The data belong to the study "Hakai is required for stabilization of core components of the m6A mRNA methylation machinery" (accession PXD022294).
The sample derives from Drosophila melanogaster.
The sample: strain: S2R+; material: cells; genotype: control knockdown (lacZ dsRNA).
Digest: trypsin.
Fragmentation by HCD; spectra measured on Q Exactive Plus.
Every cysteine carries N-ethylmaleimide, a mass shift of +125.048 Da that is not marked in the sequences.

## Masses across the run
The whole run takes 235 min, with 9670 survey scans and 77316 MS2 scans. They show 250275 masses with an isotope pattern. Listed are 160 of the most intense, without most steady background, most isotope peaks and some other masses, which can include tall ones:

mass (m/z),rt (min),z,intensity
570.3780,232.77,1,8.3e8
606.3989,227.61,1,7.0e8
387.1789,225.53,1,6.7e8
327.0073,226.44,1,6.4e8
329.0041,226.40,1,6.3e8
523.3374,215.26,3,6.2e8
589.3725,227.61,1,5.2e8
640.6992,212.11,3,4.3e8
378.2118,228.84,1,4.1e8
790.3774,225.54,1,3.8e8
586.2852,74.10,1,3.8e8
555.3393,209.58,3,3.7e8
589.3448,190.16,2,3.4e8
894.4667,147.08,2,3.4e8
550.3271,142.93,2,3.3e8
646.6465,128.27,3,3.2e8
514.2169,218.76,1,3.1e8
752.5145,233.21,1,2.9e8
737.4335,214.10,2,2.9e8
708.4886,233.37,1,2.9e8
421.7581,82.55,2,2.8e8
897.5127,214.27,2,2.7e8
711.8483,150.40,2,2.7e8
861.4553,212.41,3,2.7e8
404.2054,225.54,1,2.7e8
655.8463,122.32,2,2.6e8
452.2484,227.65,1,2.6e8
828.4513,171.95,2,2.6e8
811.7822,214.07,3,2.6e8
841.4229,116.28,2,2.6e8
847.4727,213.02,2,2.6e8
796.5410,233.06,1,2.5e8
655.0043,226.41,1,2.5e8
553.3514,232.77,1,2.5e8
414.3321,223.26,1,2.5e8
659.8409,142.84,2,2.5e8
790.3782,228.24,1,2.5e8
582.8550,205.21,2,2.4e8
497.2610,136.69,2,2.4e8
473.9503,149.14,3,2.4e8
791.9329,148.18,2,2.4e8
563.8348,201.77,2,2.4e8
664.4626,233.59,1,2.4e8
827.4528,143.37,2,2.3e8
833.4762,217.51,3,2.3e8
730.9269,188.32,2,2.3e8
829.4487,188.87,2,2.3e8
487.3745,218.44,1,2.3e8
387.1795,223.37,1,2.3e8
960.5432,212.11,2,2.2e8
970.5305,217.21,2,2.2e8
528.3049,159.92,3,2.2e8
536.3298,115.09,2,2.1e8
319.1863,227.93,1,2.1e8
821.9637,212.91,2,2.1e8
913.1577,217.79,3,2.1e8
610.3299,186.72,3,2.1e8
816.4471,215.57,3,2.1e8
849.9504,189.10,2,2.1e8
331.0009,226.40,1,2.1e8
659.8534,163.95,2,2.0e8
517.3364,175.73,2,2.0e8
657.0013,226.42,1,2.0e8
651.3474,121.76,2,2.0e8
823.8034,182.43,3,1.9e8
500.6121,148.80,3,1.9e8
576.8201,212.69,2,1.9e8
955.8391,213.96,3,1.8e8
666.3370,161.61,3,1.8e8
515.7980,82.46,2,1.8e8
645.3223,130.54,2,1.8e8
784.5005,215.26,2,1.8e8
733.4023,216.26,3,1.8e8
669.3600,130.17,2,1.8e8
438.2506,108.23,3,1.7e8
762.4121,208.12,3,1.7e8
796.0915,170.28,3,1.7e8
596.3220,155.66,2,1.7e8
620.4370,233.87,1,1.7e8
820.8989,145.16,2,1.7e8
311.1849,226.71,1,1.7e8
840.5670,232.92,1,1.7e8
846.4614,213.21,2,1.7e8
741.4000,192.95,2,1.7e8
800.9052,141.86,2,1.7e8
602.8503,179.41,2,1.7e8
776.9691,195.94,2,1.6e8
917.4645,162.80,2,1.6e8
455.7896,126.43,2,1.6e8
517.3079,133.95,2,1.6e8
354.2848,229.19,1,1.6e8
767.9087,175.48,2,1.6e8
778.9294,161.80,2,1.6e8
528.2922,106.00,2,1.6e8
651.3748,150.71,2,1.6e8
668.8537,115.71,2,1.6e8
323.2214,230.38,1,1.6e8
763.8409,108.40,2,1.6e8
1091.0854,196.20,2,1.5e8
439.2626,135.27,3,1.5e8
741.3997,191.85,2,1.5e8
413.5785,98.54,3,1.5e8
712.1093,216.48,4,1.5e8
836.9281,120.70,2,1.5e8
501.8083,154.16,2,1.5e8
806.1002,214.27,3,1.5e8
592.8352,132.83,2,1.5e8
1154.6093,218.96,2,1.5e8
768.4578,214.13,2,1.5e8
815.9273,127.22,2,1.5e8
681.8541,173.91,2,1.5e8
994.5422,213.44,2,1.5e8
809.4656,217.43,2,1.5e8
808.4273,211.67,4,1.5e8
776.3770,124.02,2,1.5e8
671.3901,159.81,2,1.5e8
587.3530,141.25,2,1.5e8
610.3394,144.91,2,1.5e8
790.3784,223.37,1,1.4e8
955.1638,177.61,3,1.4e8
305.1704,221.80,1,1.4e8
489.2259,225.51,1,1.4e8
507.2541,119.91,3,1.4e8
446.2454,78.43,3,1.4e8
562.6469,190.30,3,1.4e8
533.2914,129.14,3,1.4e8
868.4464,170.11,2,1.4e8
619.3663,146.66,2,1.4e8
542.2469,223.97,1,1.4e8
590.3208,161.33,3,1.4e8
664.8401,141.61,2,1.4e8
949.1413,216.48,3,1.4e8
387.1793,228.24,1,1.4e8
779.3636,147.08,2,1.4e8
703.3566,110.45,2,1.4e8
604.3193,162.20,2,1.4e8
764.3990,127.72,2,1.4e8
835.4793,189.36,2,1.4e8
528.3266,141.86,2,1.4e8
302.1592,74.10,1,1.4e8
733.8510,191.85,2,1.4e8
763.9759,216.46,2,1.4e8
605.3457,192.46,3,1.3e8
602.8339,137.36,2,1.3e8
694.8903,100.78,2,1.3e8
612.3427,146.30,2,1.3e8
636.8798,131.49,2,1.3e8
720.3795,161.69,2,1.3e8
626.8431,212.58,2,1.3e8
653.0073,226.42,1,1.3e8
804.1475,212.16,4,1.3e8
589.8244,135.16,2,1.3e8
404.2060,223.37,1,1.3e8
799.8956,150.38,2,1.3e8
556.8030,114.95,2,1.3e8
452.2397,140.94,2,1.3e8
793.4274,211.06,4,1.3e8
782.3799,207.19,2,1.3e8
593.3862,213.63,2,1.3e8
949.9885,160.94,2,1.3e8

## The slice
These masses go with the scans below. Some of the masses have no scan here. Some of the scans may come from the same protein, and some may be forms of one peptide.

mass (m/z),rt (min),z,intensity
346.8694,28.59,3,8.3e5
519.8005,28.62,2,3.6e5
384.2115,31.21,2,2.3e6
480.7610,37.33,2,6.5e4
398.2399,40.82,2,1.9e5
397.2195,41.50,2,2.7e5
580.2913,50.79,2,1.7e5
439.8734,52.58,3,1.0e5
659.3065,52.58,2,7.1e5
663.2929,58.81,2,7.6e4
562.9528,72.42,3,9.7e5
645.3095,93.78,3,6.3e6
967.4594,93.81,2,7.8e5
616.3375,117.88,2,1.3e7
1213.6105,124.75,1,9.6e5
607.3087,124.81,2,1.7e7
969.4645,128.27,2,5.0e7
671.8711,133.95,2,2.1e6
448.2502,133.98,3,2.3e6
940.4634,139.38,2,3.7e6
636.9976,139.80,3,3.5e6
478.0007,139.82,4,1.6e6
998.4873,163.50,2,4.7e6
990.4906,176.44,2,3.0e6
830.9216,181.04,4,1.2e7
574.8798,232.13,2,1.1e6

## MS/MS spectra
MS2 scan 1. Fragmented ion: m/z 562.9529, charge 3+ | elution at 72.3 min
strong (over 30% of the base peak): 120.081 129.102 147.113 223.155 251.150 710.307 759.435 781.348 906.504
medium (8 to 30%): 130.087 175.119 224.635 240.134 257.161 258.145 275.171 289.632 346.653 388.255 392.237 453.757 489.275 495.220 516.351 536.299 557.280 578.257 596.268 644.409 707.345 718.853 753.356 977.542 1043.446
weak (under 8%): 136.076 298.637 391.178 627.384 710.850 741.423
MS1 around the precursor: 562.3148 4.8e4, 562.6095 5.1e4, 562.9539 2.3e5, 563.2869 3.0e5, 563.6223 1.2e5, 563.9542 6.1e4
Explained peaks: 147.113 (y1); 275.171 (y2); 388.255 (y3); 516.351 (y4); 644.409 (y5); 759.435 (y6); 906.504 (y7); 453.757 (y7^2); 977.542 (y8); 489.275 (y8^2); 718.853 (y12^2); 251.150 (b2); 495.220 (b4); 596.268 (b5); 298.637 (b5^2); 710.307 (b6); 781.348 (b7); 391.178 (b7^2); 1043.446 (b9); 129.102 (y1-18); 130.087 (y1-17); 257.161 (y2-18); 258.145 (y2-17); 627.384 (y5-17); 741.423 (y6-18); 578.257 (b5-18); 289.632 (b5-18^2); 346.653 (b6-18^2); 223.155 (a2); 753.356 (a7); 557.280 (precursor-17^3); 120.081 (Imm-F)
Proposed peptide: HIEDTNAFDQKLQK
Probability correct: 0.99

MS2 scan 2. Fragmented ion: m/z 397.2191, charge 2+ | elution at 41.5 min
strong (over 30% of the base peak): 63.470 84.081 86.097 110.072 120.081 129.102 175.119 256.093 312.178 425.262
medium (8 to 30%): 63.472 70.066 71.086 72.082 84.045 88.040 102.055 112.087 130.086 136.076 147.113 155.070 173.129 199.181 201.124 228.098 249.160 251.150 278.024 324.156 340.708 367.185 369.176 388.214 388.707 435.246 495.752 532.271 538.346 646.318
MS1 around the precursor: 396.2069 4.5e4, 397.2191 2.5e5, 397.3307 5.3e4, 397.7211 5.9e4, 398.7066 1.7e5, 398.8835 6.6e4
Explained peaks: 312.178 (y2); 425.262 (y3); 84.045 (b1); 369.176 (b4); 388.214 (precursor-18^2); 388.707 (precursor-17^2); 72.082 (Imm-V); 86.097 (Imm-L/I); 102.055 (Imm-E); 110.072 (Imm-H); 112.087 (Imm-R-17)
Proposed peptide: [Delta:H(2)C(2)]-GGEVIRH
Probability correct: 0.45

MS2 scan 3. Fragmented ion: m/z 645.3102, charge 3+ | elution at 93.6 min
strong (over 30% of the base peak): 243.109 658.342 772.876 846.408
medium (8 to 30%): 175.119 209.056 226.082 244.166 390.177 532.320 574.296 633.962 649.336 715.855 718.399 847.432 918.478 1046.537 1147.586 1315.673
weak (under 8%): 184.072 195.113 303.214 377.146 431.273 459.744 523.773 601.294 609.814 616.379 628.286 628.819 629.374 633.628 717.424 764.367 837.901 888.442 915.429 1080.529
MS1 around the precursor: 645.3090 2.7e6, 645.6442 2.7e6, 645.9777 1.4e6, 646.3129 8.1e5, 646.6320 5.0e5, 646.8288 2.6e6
Explained peaks: 175.119 (y1); 303.214 (y2); 431.273 (y3); 532.320 (y4); 718.399 (y5); 918.478 (y7); 459.744 (y7^2); 1046.537 (y8); 523.773 (y8^2); 1147.586 (y9); 574.296 (y9^2); 609.814 (y10^2); 1315.673 (y11); 658.342 (y11^2); 715.855 (y12^2); 772.876 (y13^2); 846.408 (y14^2); 243.109 (b2); 390.177 (b3); 649.336 (y11-18^2); 764.367 (y13-17^2); 837.901 (y14-17^2); 226.082 (b2-17); 377.146 (internal-FND)
Proposed peptide: NQFNDPATQAEWTQKR
Probability correct: 0.99

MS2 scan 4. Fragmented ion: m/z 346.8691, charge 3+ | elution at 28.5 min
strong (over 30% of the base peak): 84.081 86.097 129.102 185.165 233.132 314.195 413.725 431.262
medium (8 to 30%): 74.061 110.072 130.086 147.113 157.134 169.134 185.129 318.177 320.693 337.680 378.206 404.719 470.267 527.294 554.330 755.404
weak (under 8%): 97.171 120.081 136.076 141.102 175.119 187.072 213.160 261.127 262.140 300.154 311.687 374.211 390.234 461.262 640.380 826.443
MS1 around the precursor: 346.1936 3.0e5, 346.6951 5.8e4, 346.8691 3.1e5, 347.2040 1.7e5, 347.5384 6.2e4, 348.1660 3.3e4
Explained peaks: 147.113 (y1); 74.061 (y1^2); 262.140 (y2); 390.234 (y3); 527.294 (y4); 640.380 (y5); 320.693 (y5^2); 755.404 (y6); 378.206 (y6^2); 826.443 (y7); 413.725 (y7^2); 470.267 (y8^2); 213.160 (b2); 129.102 (y1-18); 130.086 (y1-17); 311.687 (y5-18^2); 404.719 (y7-18^2); 461.262 (y8-18^2); 185.165 (a2); 157.134 (internal-LA-28); 185.129 (internal-LA); 187.072 (internal-AD); 300.154 (internal-LAD); 84.081 (Imm-K-17); 86.097 (Imm-L/I); 110.072 (Imm-H)
Proposed peptide: VLADLHKDK
Probability correct: 0.99

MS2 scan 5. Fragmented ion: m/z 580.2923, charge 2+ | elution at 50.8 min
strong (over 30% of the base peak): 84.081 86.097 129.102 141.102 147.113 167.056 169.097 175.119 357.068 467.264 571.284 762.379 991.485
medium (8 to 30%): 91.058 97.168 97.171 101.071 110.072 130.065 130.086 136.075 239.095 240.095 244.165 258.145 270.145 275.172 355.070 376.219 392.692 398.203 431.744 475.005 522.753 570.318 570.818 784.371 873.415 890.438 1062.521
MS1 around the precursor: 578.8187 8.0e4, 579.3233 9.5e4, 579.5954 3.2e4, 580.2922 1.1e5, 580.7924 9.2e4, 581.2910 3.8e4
Explained peaks: 147.113 (y1); 275.172 (y2); 376.219 (y3); 762.379 (y6); 890.438 (y7); 991.485 (y8); 1062.521 (y9); 169.097 (b2); 270.145 (b3); 398.203 (b4); 129.102 (y1-18); 130.086 (y1-17); 258.145 (y2-17); 873.415 (y7-17); 141.102 (a2); 571.284 (precursor-18^2); 84.081 (Imm-K-17); 101.071 (Imm-Q)
Proposed peptide: PATQAEWTQK
Probability correct: 0.99

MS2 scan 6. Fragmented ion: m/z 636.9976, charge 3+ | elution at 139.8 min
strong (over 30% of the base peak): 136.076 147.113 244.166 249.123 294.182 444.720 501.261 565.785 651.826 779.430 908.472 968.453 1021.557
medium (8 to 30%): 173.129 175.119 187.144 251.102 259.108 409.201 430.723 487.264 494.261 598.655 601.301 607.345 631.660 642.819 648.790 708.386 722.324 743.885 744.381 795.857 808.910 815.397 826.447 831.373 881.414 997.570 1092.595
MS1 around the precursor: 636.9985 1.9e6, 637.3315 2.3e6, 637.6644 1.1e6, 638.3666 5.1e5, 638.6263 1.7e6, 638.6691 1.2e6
Explained peaks: 147.113 (y1); 294.182 (y2); 494.261 (y4); 607.345 (y5); 708.386 (y6); 779.430 (y7); 908.472 (y8); 1021.557 (y9); 1092.595 (y10); 598.655 (y16^3); 409.201 (b7^2); 444.720 (b8^2); 501.261 (b9^2); 565.785 (b10^2); 601.301 (b11^2); 651.826 (b12^2); 743.885 (b14^2); 642.819 (b12-18^2); 744.381 (b14^2+i)
Proposed peptide: DGEHKIHALEATIAEFK
Probability correct: 0.99

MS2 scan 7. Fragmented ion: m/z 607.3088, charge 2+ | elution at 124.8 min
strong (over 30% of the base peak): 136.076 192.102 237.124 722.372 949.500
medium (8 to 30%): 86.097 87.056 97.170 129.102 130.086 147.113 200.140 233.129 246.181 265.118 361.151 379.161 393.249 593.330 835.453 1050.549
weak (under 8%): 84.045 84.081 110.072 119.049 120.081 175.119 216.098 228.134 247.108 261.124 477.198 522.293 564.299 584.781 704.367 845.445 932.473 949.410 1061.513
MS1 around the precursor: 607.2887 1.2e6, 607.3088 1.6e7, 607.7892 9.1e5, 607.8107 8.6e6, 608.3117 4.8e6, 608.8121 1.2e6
Explained peaks: 147.113 (y1); 246.181 (y2); 393.249 (y3); 522.293 (y4); 593.330 (y5); 722.372 (y6); 835.453 (y7); 949.500 (y8); 1050.549 (y9); 265.118 (b2); 379.161 (b3); 129.102 (y1-18); 130.086 (y1-17); 704.367 (y6-18); 932.473 (y8-17); 247.108 (b2-18); 361.151 (b3-18); 237.124 (a2); 200.140 (internal-NL-28); 216.098 (internal-TN); 228.134 (internal-NL); 477.198 (internal-EAEF); 84.045 (Imm-E-18); 84.081 (Imm-K-17); 86.097 (Imm-L/I); 87.056 (Imm-N); 120.081 (Imm-F); 136.076 (Imm-Y)
Proposed peptide: YTNLEAEFVK
Probability correct: 0.99

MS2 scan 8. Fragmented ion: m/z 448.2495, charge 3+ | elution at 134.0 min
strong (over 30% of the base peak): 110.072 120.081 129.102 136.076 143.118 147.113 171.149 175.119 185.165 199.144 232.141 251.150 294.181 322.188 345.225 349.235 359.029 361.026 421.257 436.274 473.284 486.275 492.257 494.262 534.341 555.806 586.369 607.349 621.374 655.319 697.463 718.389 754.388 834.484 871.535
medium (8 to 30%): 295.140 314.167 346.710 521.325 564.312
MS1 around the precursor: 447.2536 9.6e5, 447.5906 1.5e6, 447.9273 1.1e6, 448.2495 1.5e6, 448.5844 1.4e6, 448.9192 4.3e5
Against scan 6, the neutral mass is about 566.24 Da lighter. The peaks in common include that scan's y1, y2, y4 and y5.
Explained peaks: 147.113 (y1); 294.181 (y2); 494.262 (y4); 607.349 (y5); 251.150 (b2); 322.188 (b3); 564.312 (b5); 129.102 (y1-18); 718.389 (b7-18); 110.072 (Imm-H); 120.081 (Imm-F)
Proposed peptide: IHALEATIAEFK
Probability correct: 0.99

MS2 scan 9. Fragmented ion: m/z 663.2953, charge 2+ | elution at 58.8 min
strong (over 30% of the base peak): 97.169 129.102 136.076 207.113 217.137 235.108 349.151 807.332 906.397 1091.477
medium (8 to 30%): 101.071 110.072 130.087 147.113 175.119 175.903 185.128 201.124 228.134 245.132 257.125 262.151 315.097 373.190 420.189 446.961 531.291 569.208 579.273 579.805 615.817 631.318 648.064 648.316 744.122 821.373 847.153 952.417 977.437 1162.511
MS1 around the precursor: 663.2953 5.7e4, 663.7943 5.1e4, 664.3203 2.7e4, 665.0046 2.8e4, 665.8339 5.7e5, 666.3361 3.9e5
Explained peaks: 147.113 (y1); 807.332 (y7); 906.397 (y8); 977.437 (y9); 1091.477 (y10); 1162.511 (y11); 235.108 (b2); 349.151 (b3); 420.189 (b4); 129.102 (y1-18); 130.087 (y1-17); 207.113 (a2); 257.125 (internal-ANA); 136.076 (Imm-Y)
Proposed peptide: YANAVNDMEGNK
Probability correct: 0.90

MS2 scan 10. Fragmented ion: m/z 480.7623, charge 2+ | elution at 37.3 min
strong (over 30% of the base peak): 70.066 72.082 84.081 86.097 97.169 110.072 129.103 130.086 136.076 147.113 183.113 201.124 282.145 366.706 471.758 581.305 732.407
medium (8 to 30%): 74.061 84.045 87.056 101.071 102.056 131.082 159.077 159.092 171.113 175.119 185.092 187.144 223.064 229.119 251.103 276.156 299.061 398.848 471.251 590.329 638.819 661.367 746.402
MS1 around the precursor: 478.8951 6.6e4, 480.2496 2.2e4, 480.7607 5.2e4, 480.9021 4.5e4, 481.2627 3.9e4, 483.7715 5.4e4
Explained peaks: 147.113 (y1); 276.156 (y2); 590.329 (y4); 661.367 (y5); 732.407 (y6); 366.706 (y6^2); 229.119 (b2); 129.103 (y1-18); 130.086 (y1-17); 282.145 (b3-18); 102.056 (a1); 201.124 (a2); 471.758 (precursor-18^2); 171.113 (internal-VA); 72.082 (Imm-V); 84.045 (Imm-E-18); 84.081 (Imm-K-17); 159.092 (Imm-W)
Proposed peptide: EVAAWKEK
Probability correct: 0.99

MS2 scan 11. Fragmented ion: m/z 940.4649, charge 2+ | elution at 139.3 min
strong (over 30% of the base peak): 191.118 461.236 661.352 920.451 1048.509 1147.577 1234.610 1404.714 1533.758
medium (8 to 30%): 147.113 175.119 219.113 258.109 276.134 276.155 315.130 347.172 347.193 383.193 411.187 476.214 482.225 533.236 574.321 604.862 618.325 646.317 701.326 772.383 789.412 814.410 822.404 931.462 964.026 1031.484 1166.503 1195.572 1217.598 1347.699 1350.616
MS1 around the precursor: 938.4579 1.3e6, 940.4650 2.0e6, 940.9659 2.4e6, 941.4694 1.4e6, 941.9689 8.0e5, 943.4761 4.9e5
Explained peaks: 147.113 (y1); 276.155 (y2); 347.193 (y3); 461.236 (y4); 574.321 (y5); 661.352 (y6); 789.412 (y7); 920.451 (y8); 1048.509 (y9); 1147.577 (y10); 1234.610 (y11); 1347.699 (y12); 1404.714 (y13); 219.113 (b2); 347.172 (b3); 476.214 (b4); 533.236 (b5); 646.317 (b6); 772.383 (y7-17); 1031.484 (y9-17); 822.404 (y15-18^2); 814.410 (b8-18); 191.118 (a2); 618.325 (a6); 931.462 (precursor-18^2); 258.109 (internal-QE); 276.134 (internal-FQ); 315.130 (internal-QEG)
Proposed peptide: AFQEGLSVQMQSLNAEK
Probability correct: 0.99

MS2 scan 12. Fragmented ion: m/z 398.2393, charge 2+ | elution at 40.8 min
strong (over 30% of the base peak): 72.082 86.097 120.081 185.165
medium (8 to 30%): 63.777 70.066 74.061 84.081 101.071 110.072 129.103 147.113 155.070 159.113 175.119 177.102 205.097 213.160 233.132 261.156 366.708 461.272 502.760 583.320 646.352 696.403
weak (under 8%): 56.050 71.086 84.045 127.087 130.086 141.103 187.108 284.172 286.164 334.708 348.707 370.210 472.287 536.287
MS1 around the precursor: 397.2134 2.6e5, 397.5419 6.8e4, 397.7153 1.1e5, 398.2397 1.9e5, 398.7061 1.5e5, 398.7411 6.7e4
Against scan 4, the neutral mass is about 243.12 Da lighter. The peaks in common include that scan's b2 and y1. Shifted by that mass, divided by the ion's charge: scan 4's y4 to 284.172 (y2 here), y7 to 583.320 (y5 here), y8^2 to 348.707 (y6^2 here).
Explained peaks: 147.113 (y1); 284.172 (y2); 583.320 (y5); 696.403 (y6); 348.707 (y6^2); 213.160 (b2); 129.103 (y1-18); 130.086 (y1-17); 185.165 (a2); 72.082 (Imm-V); 84.081 (Imm-K-17); 86.097 (Imm-L/I); 110.072 (Imm-H)
Proposed peptide: VLADLHK
Probability correct: 0.90

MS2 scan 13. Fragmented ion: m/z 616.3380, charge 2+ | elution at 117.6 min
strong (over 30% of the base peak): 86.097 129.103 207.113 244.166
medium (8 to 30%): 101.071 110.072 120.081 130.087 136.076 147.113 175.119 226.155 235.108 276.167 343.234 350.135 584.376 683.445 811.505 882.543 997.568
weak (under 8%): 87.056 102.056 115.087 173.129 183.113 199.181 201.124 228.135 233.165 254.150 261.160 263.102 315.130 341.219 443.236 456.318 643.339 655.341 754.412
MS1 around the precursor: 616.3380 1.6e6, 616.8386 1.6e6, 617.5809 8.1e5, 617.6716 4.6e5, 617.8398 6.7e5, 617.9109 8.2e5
Explained peaks: 147.113 (y1); 244.166 (y2); 343.234 (y3); 456.318 (y4); 584.376 (y5); 683.445 (y6); 811.505 (y7); 882.543 (y8); 997.568 (y9); 235.108 (b2); 350.135 (b3); 129.103 (y1-18); 130.087 (y1-17); 226.155 (y2-18); 207.113 (a2); 228.135 (internal-QV); 263.102 (internal-FD); 315.130 (internal-DAQ); 341.219 (internal-VQI); 86.097 (Imm-L/I); 101.071 (Imm-Q); 120.081 (Imm-F)
Proposed peptide: SFDAQVQIVPK
Probability correct: 0.99

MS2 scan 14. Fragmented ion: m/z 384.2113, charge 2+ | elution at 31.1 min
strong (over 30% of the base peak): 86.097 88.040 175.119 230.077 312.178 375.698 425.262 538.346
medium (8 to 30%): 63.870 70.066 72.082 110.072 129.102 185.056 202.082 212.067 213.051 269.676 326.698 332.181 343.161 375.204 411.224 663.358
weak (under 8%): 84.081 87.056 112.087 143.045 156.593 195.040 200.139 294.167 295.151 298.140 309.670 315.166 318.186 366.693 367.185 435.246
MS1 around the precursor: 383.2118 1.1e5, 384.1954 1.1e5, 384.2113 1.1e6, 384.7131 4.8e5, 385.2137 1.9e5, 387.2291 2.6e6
Explained peaks: -
Proposed peptide: unassigned

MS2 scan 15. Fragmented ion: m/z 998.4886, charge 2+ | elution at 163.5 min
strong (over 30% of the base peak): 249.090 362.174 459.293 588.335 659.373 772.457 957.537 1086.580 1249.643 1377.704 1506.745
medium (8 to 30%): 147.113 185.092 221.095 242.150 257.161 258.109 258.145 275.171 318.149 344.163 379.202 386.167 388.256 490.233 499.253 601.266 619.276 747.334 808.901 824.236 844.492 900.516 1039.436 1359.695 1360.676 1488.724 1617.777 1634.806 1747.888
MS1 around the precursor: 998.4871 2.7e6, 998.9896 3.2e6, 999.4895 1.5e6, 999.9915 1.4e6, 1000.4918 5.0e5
Explained peaks: 147.113 (y1); 275.171 (y2); 388.256 (y3); 459.293 (y4); 588.335 (y5); 659.373 (y6); 772.457 (y7); 900.516 (y8); 957.537 (y9); 1086.580 (y10); 1249.643 (y11); 1377.704 (y12); 1506.745 (y13); 1634.806 (y14); 1747.888 (y15); 249.090 (b2); 362.174 (b3); 490.233 (b4); 619.276 (b5); 747.334 (b6); 1039.436 (b8); 257.161 (y2-18); 258.145 (y2-17); 1359.695 (y12-18); 1360.676 (y12-17); 1488.724 (y13-18); 1617.777 (y14-17); 808.901 (y14-18^2); 185.092 (b2-64); 344.163 (b3-18); 601.266 (b5-18); 221.095 (a2); 242.150 (internal-LQ); 258.109 (internal-QE); 386.167 (internal-QEQ); 499.253 (internal-LQEQ)
Proposed peptide: M[Oxidation]TLQEQYEGQLAEALQK
Probability correct: 0.99

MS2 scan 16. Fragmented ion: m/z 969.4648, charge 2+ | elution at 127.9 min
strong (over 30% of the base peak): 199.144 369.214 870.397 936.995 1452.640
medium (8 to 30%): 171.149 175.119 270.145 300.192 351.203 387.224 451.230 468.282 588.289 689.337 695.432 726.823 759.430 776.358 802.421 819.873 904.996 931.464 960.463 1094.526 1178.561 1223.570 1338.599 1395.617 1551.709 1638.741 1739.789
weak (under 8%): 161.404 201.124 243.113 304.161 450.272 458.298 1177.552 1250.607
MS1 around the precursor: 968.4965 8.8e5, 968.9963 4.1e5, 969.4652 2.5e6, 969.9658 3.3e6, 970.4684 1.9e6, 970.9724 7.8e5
Explained peaks: 1250.607 (y11); 243.113 (b2-18); 960.463 (precursor-18^2)
Proposed peptide: [Acetyl]-AFQEGLSVQM[Oxidation]QSLNAEK
Probability correct: 0.30
Close rivals: VSVTSVDSSTESILDNER, probability 0.15; AFQEGLSVQM[Oxidation]QSLNAEK[Acetyl], probability 0.05

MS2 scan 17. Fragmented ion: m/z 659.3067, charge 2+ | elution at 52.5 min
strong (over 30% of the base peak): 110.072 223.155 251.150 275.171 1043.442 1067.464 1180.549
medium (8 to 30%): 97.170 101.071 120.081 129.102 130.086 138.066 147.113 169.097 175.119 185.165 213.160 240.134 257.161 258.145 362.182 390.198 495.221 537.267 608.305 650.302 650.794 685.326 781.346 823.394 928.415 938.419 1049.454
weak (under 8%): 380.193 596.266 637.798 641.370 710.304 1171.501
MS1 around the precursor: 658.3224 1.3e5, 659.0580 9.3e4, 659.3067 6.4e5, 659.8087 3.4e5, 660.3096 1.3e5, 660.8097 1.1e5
Against scan 1, the neutral mass is about 369.24 Da lighter. Shared peaks include scan 1's b2, b4, b5, b6, b7, b9, y1 and y2. Shifted by that mass: scan 1's y6 to 390.198 (y3 here), y7 to 537.267 (y4 here), y8 to 608.305 (y5 here).
Explained peaks: 147.113 (y1); 275.171 (y2); 390.198 (y3); 537.267 (y4); 608.305 (y5); 823.394 (y7); 938.419 (y8); 1067.464 (y9); 1180.549 (y10); 251.150 (b2); 380.193 (b3); 495.221 (b4); 596.266 (b5); 710.304 (b6); 781.346 (b7); 928.415 (b8); 1043.442 (b9); 1171.501 (b10); 129.102 (y1-18); 130.086 (y1-17); 257.161 (y2-18); 258.145 (y2-17); 1049.454 (y9-18); 362.182 (b3-18); 223.155 (a2); 650.302 (precursor-18^2); 650.794 (precursor-17^2); 101.071 (Imm-Q); 110.072 (Imm-H); 120.081 (Imm-F)
Proposed peptide: HIEDTNAFDQK
Probability correct: 0.99

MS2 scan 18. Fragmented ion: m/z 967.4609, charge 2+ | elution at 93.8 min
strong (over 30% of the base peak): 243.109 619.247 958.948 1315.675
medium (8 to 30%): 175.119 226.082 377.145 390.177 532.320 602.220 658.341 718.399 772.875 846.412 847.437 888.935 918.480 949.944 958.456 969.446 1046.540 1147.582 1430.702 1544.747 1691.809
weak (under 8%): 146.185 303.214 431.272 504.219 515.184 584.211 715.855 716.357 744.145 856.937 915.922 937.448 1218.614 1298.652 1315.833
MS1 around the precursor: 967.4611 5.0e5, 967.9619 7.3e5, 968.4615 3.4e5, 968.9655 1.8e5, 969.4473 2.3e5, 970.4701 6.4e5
The same neutral mass as scan 3, at another charge and at about the same time. Shared peaks include scan 3's y7, y8, y9, y11, y11^2, y12^2, y13^2 and y14^2.
Explained peaks: 175.119 (y1); 303.214 (y2); 431.272 (y3); 532.320 (y4); 718.399 (y5); 847.437 (y6); 918.480 (y7); 1046.540 (y8); 1147.582 (y9); 1218.614 (y10); 1315.675 (y11); 658.341 (y11^2); 1430.702 (y12); 715.855 (y12^2); 1544.747 (y13); 772.875 (y13^2); 1691.809 (y14); 846.412 (y14^2); 243.109 (b2); 390.177 (b3); 504.219 (b4); 619.247 (b5); 1298.652 (y11-17); 226.082 (b2-17); 602.220 (b5-17); 958.456 (precursor-18^2); 958.948 (precursor-17^2); 377.145 (internal-FND); 716.357 (y12^2+i)
Proposed peptide: NQFNDPATQAEWTQKR
Probability correct: 0.99

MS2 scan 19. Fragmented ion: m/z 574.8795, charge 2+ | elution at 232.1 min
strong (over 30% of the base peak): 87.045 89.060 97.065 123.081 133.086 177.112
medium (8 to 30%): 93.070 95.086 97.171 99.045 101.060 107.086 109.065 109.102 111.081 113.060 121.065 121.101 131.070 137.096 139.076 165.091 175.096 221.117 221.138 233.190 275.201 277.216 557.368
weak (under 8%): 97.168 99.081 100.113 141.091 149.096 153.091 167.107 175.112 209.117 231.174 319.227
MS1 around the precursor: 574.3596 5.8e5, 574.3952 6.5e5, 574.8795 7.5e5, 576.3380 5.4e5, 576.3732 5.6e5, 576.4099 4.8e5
Explained peaks: -
Proposed peptide: unassigned

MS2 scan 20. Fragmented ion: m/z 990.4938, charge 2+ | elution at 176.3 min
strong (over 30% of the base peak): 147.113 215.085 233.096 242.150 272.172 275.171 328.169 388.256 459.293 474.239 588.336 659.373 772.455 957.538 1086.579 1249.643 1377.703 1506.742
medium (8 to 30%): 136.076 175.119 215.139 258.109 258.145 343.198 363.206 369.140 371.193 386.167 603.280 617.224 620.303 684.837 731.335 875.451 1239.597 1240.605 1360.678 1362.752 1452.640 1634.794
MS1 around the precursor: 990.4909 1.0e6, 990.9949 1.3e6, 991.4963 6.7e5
Relative to scan 15, this peptide measures about 15.99 Da lighter. Recurring here: that scan's y6, y7, y9, y10, y11, y12, y13 and y14. Shifted by that mass: that scan's b2 to 233.096, b4 to 474.239, b5 to 603.280, b6 to 731.335.
Explained peaks: 147.113 (y1); 275.171 (y2); 388.256 (y3); 459.293 (y4); 588.336 (y5); 659.373 (y6); 772.455 (y7); 957.538 (y9); 1086.579 (y10); 1249.643 (y11); 1377.703 (y12); 1506.742 (y13); 1634.794 (y14); 233.096 (b2); 474.239 (b4); 603.280 (b5); 731.335 (b6); 258.145 (y2-17); 1360.678 (y12-17); 215.085 (b2-18); 328.169 (b3-18); 215.139 (internal-TL); 242.150 (internal-LQ); 258.109 (internal-QE); 343.198 (internal-TLQ); 371.193 (internal-LQE); 386.167 (internal-QEQ); 136.076 (Imm-Y)
Proposed peptide: MTLQEQYEGQLAEALQK
Probability correct: 0.99

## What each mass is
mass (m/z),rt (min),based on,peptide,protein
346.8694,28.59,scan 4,VLADLHKDK,RE06638p (B8A412)
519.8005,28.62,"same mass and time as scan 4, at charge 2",VLADLHKDK,RE06638p (B8A412)
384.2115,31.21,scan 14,unassigned,-
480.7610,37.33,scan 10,EVAAWKEK,RE06638p (B8A412)
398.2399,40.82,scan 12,VLADLHK,RE06638p (B8A412)
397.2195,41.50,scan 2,[Delta:H(2)C(2)]-GGEVIRH (only a guess),"RE06638p (B8A412), if the peptide is right"
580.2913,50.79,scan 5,PATQAEWTQK,zip
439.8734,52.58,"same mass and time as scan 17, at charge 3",HIEDTNAFDQK,RE06638p (B8A412)
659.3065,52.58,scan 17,HIEDTNAFDQK,RE06638p (B8A412)
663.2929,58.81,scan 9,YANAVNDMEGNK,RE06638p (B8A412)
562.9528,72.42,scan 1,HIEDTNAFDQKLQK,RE06638p (B8A412)
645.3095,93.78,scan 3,NQFNDPATQAEWTQKR,zip
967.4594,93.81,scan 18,NQFNDPATQAEWTQKR,zip
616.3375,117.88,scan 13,SFDAQVQIVPK,RE06638p (B8A412)
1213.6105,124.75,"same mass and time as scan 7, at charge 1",YTNLEAEFVK,RE06638p (B8A412)
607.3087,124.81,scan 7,YTNLEAEFVK,RE06638p (B8A412)
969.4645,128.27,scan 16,[Acetyl]-AFQEGLSVQM[Oxidation]QSLNAEK (only a guess),"RE06638p (B8A412), if the peptide is right"
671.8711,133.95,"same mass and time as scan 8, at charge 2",IHALEATIAEFK,RE06638p (B8A412)
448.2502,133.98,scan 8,IHALEATIAEFK,RE06638p (B8A412)
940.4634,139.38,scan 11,AFQEGLSVQMQSLNAEK,RE06638p (B8A412)
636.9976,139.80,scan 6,DGEHKIHALEATIAEFK,RE06638p (B8A412)
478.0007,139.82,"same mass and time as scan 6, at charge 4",DGEHKIHALEATIAEFK,RE06638p (B8A412)
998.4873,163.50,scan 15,M[Oxidation]TLQEQYEGQLAEALQK,RE06638p (B8A412)
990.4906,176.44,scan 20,MTLQEQYEGQLAEALQK,RE06638p (B8A412)
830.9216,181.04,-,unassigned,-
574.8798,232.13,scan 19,unassigned,-

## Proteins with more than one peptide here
- Scans 1, 4, 6, 7, 8, 9, 10, 11, 12, 13, 15, 17 and 20: 12 peptides of RE06638p (CG12213-RB, B8A412). These scans cover residues 43-59, 74-90, 116-125, 130-152, 158-165, 172-188, 241-251 and 363-374 of its 514 residues. Scans 2 and 16 may belong here too.
- Scans 3, 5 and 18: 2 peptides of Zipper, isoform I (zip, A0A0B4K7Q4). These scans cover residues 65-80 of its 2024 residues.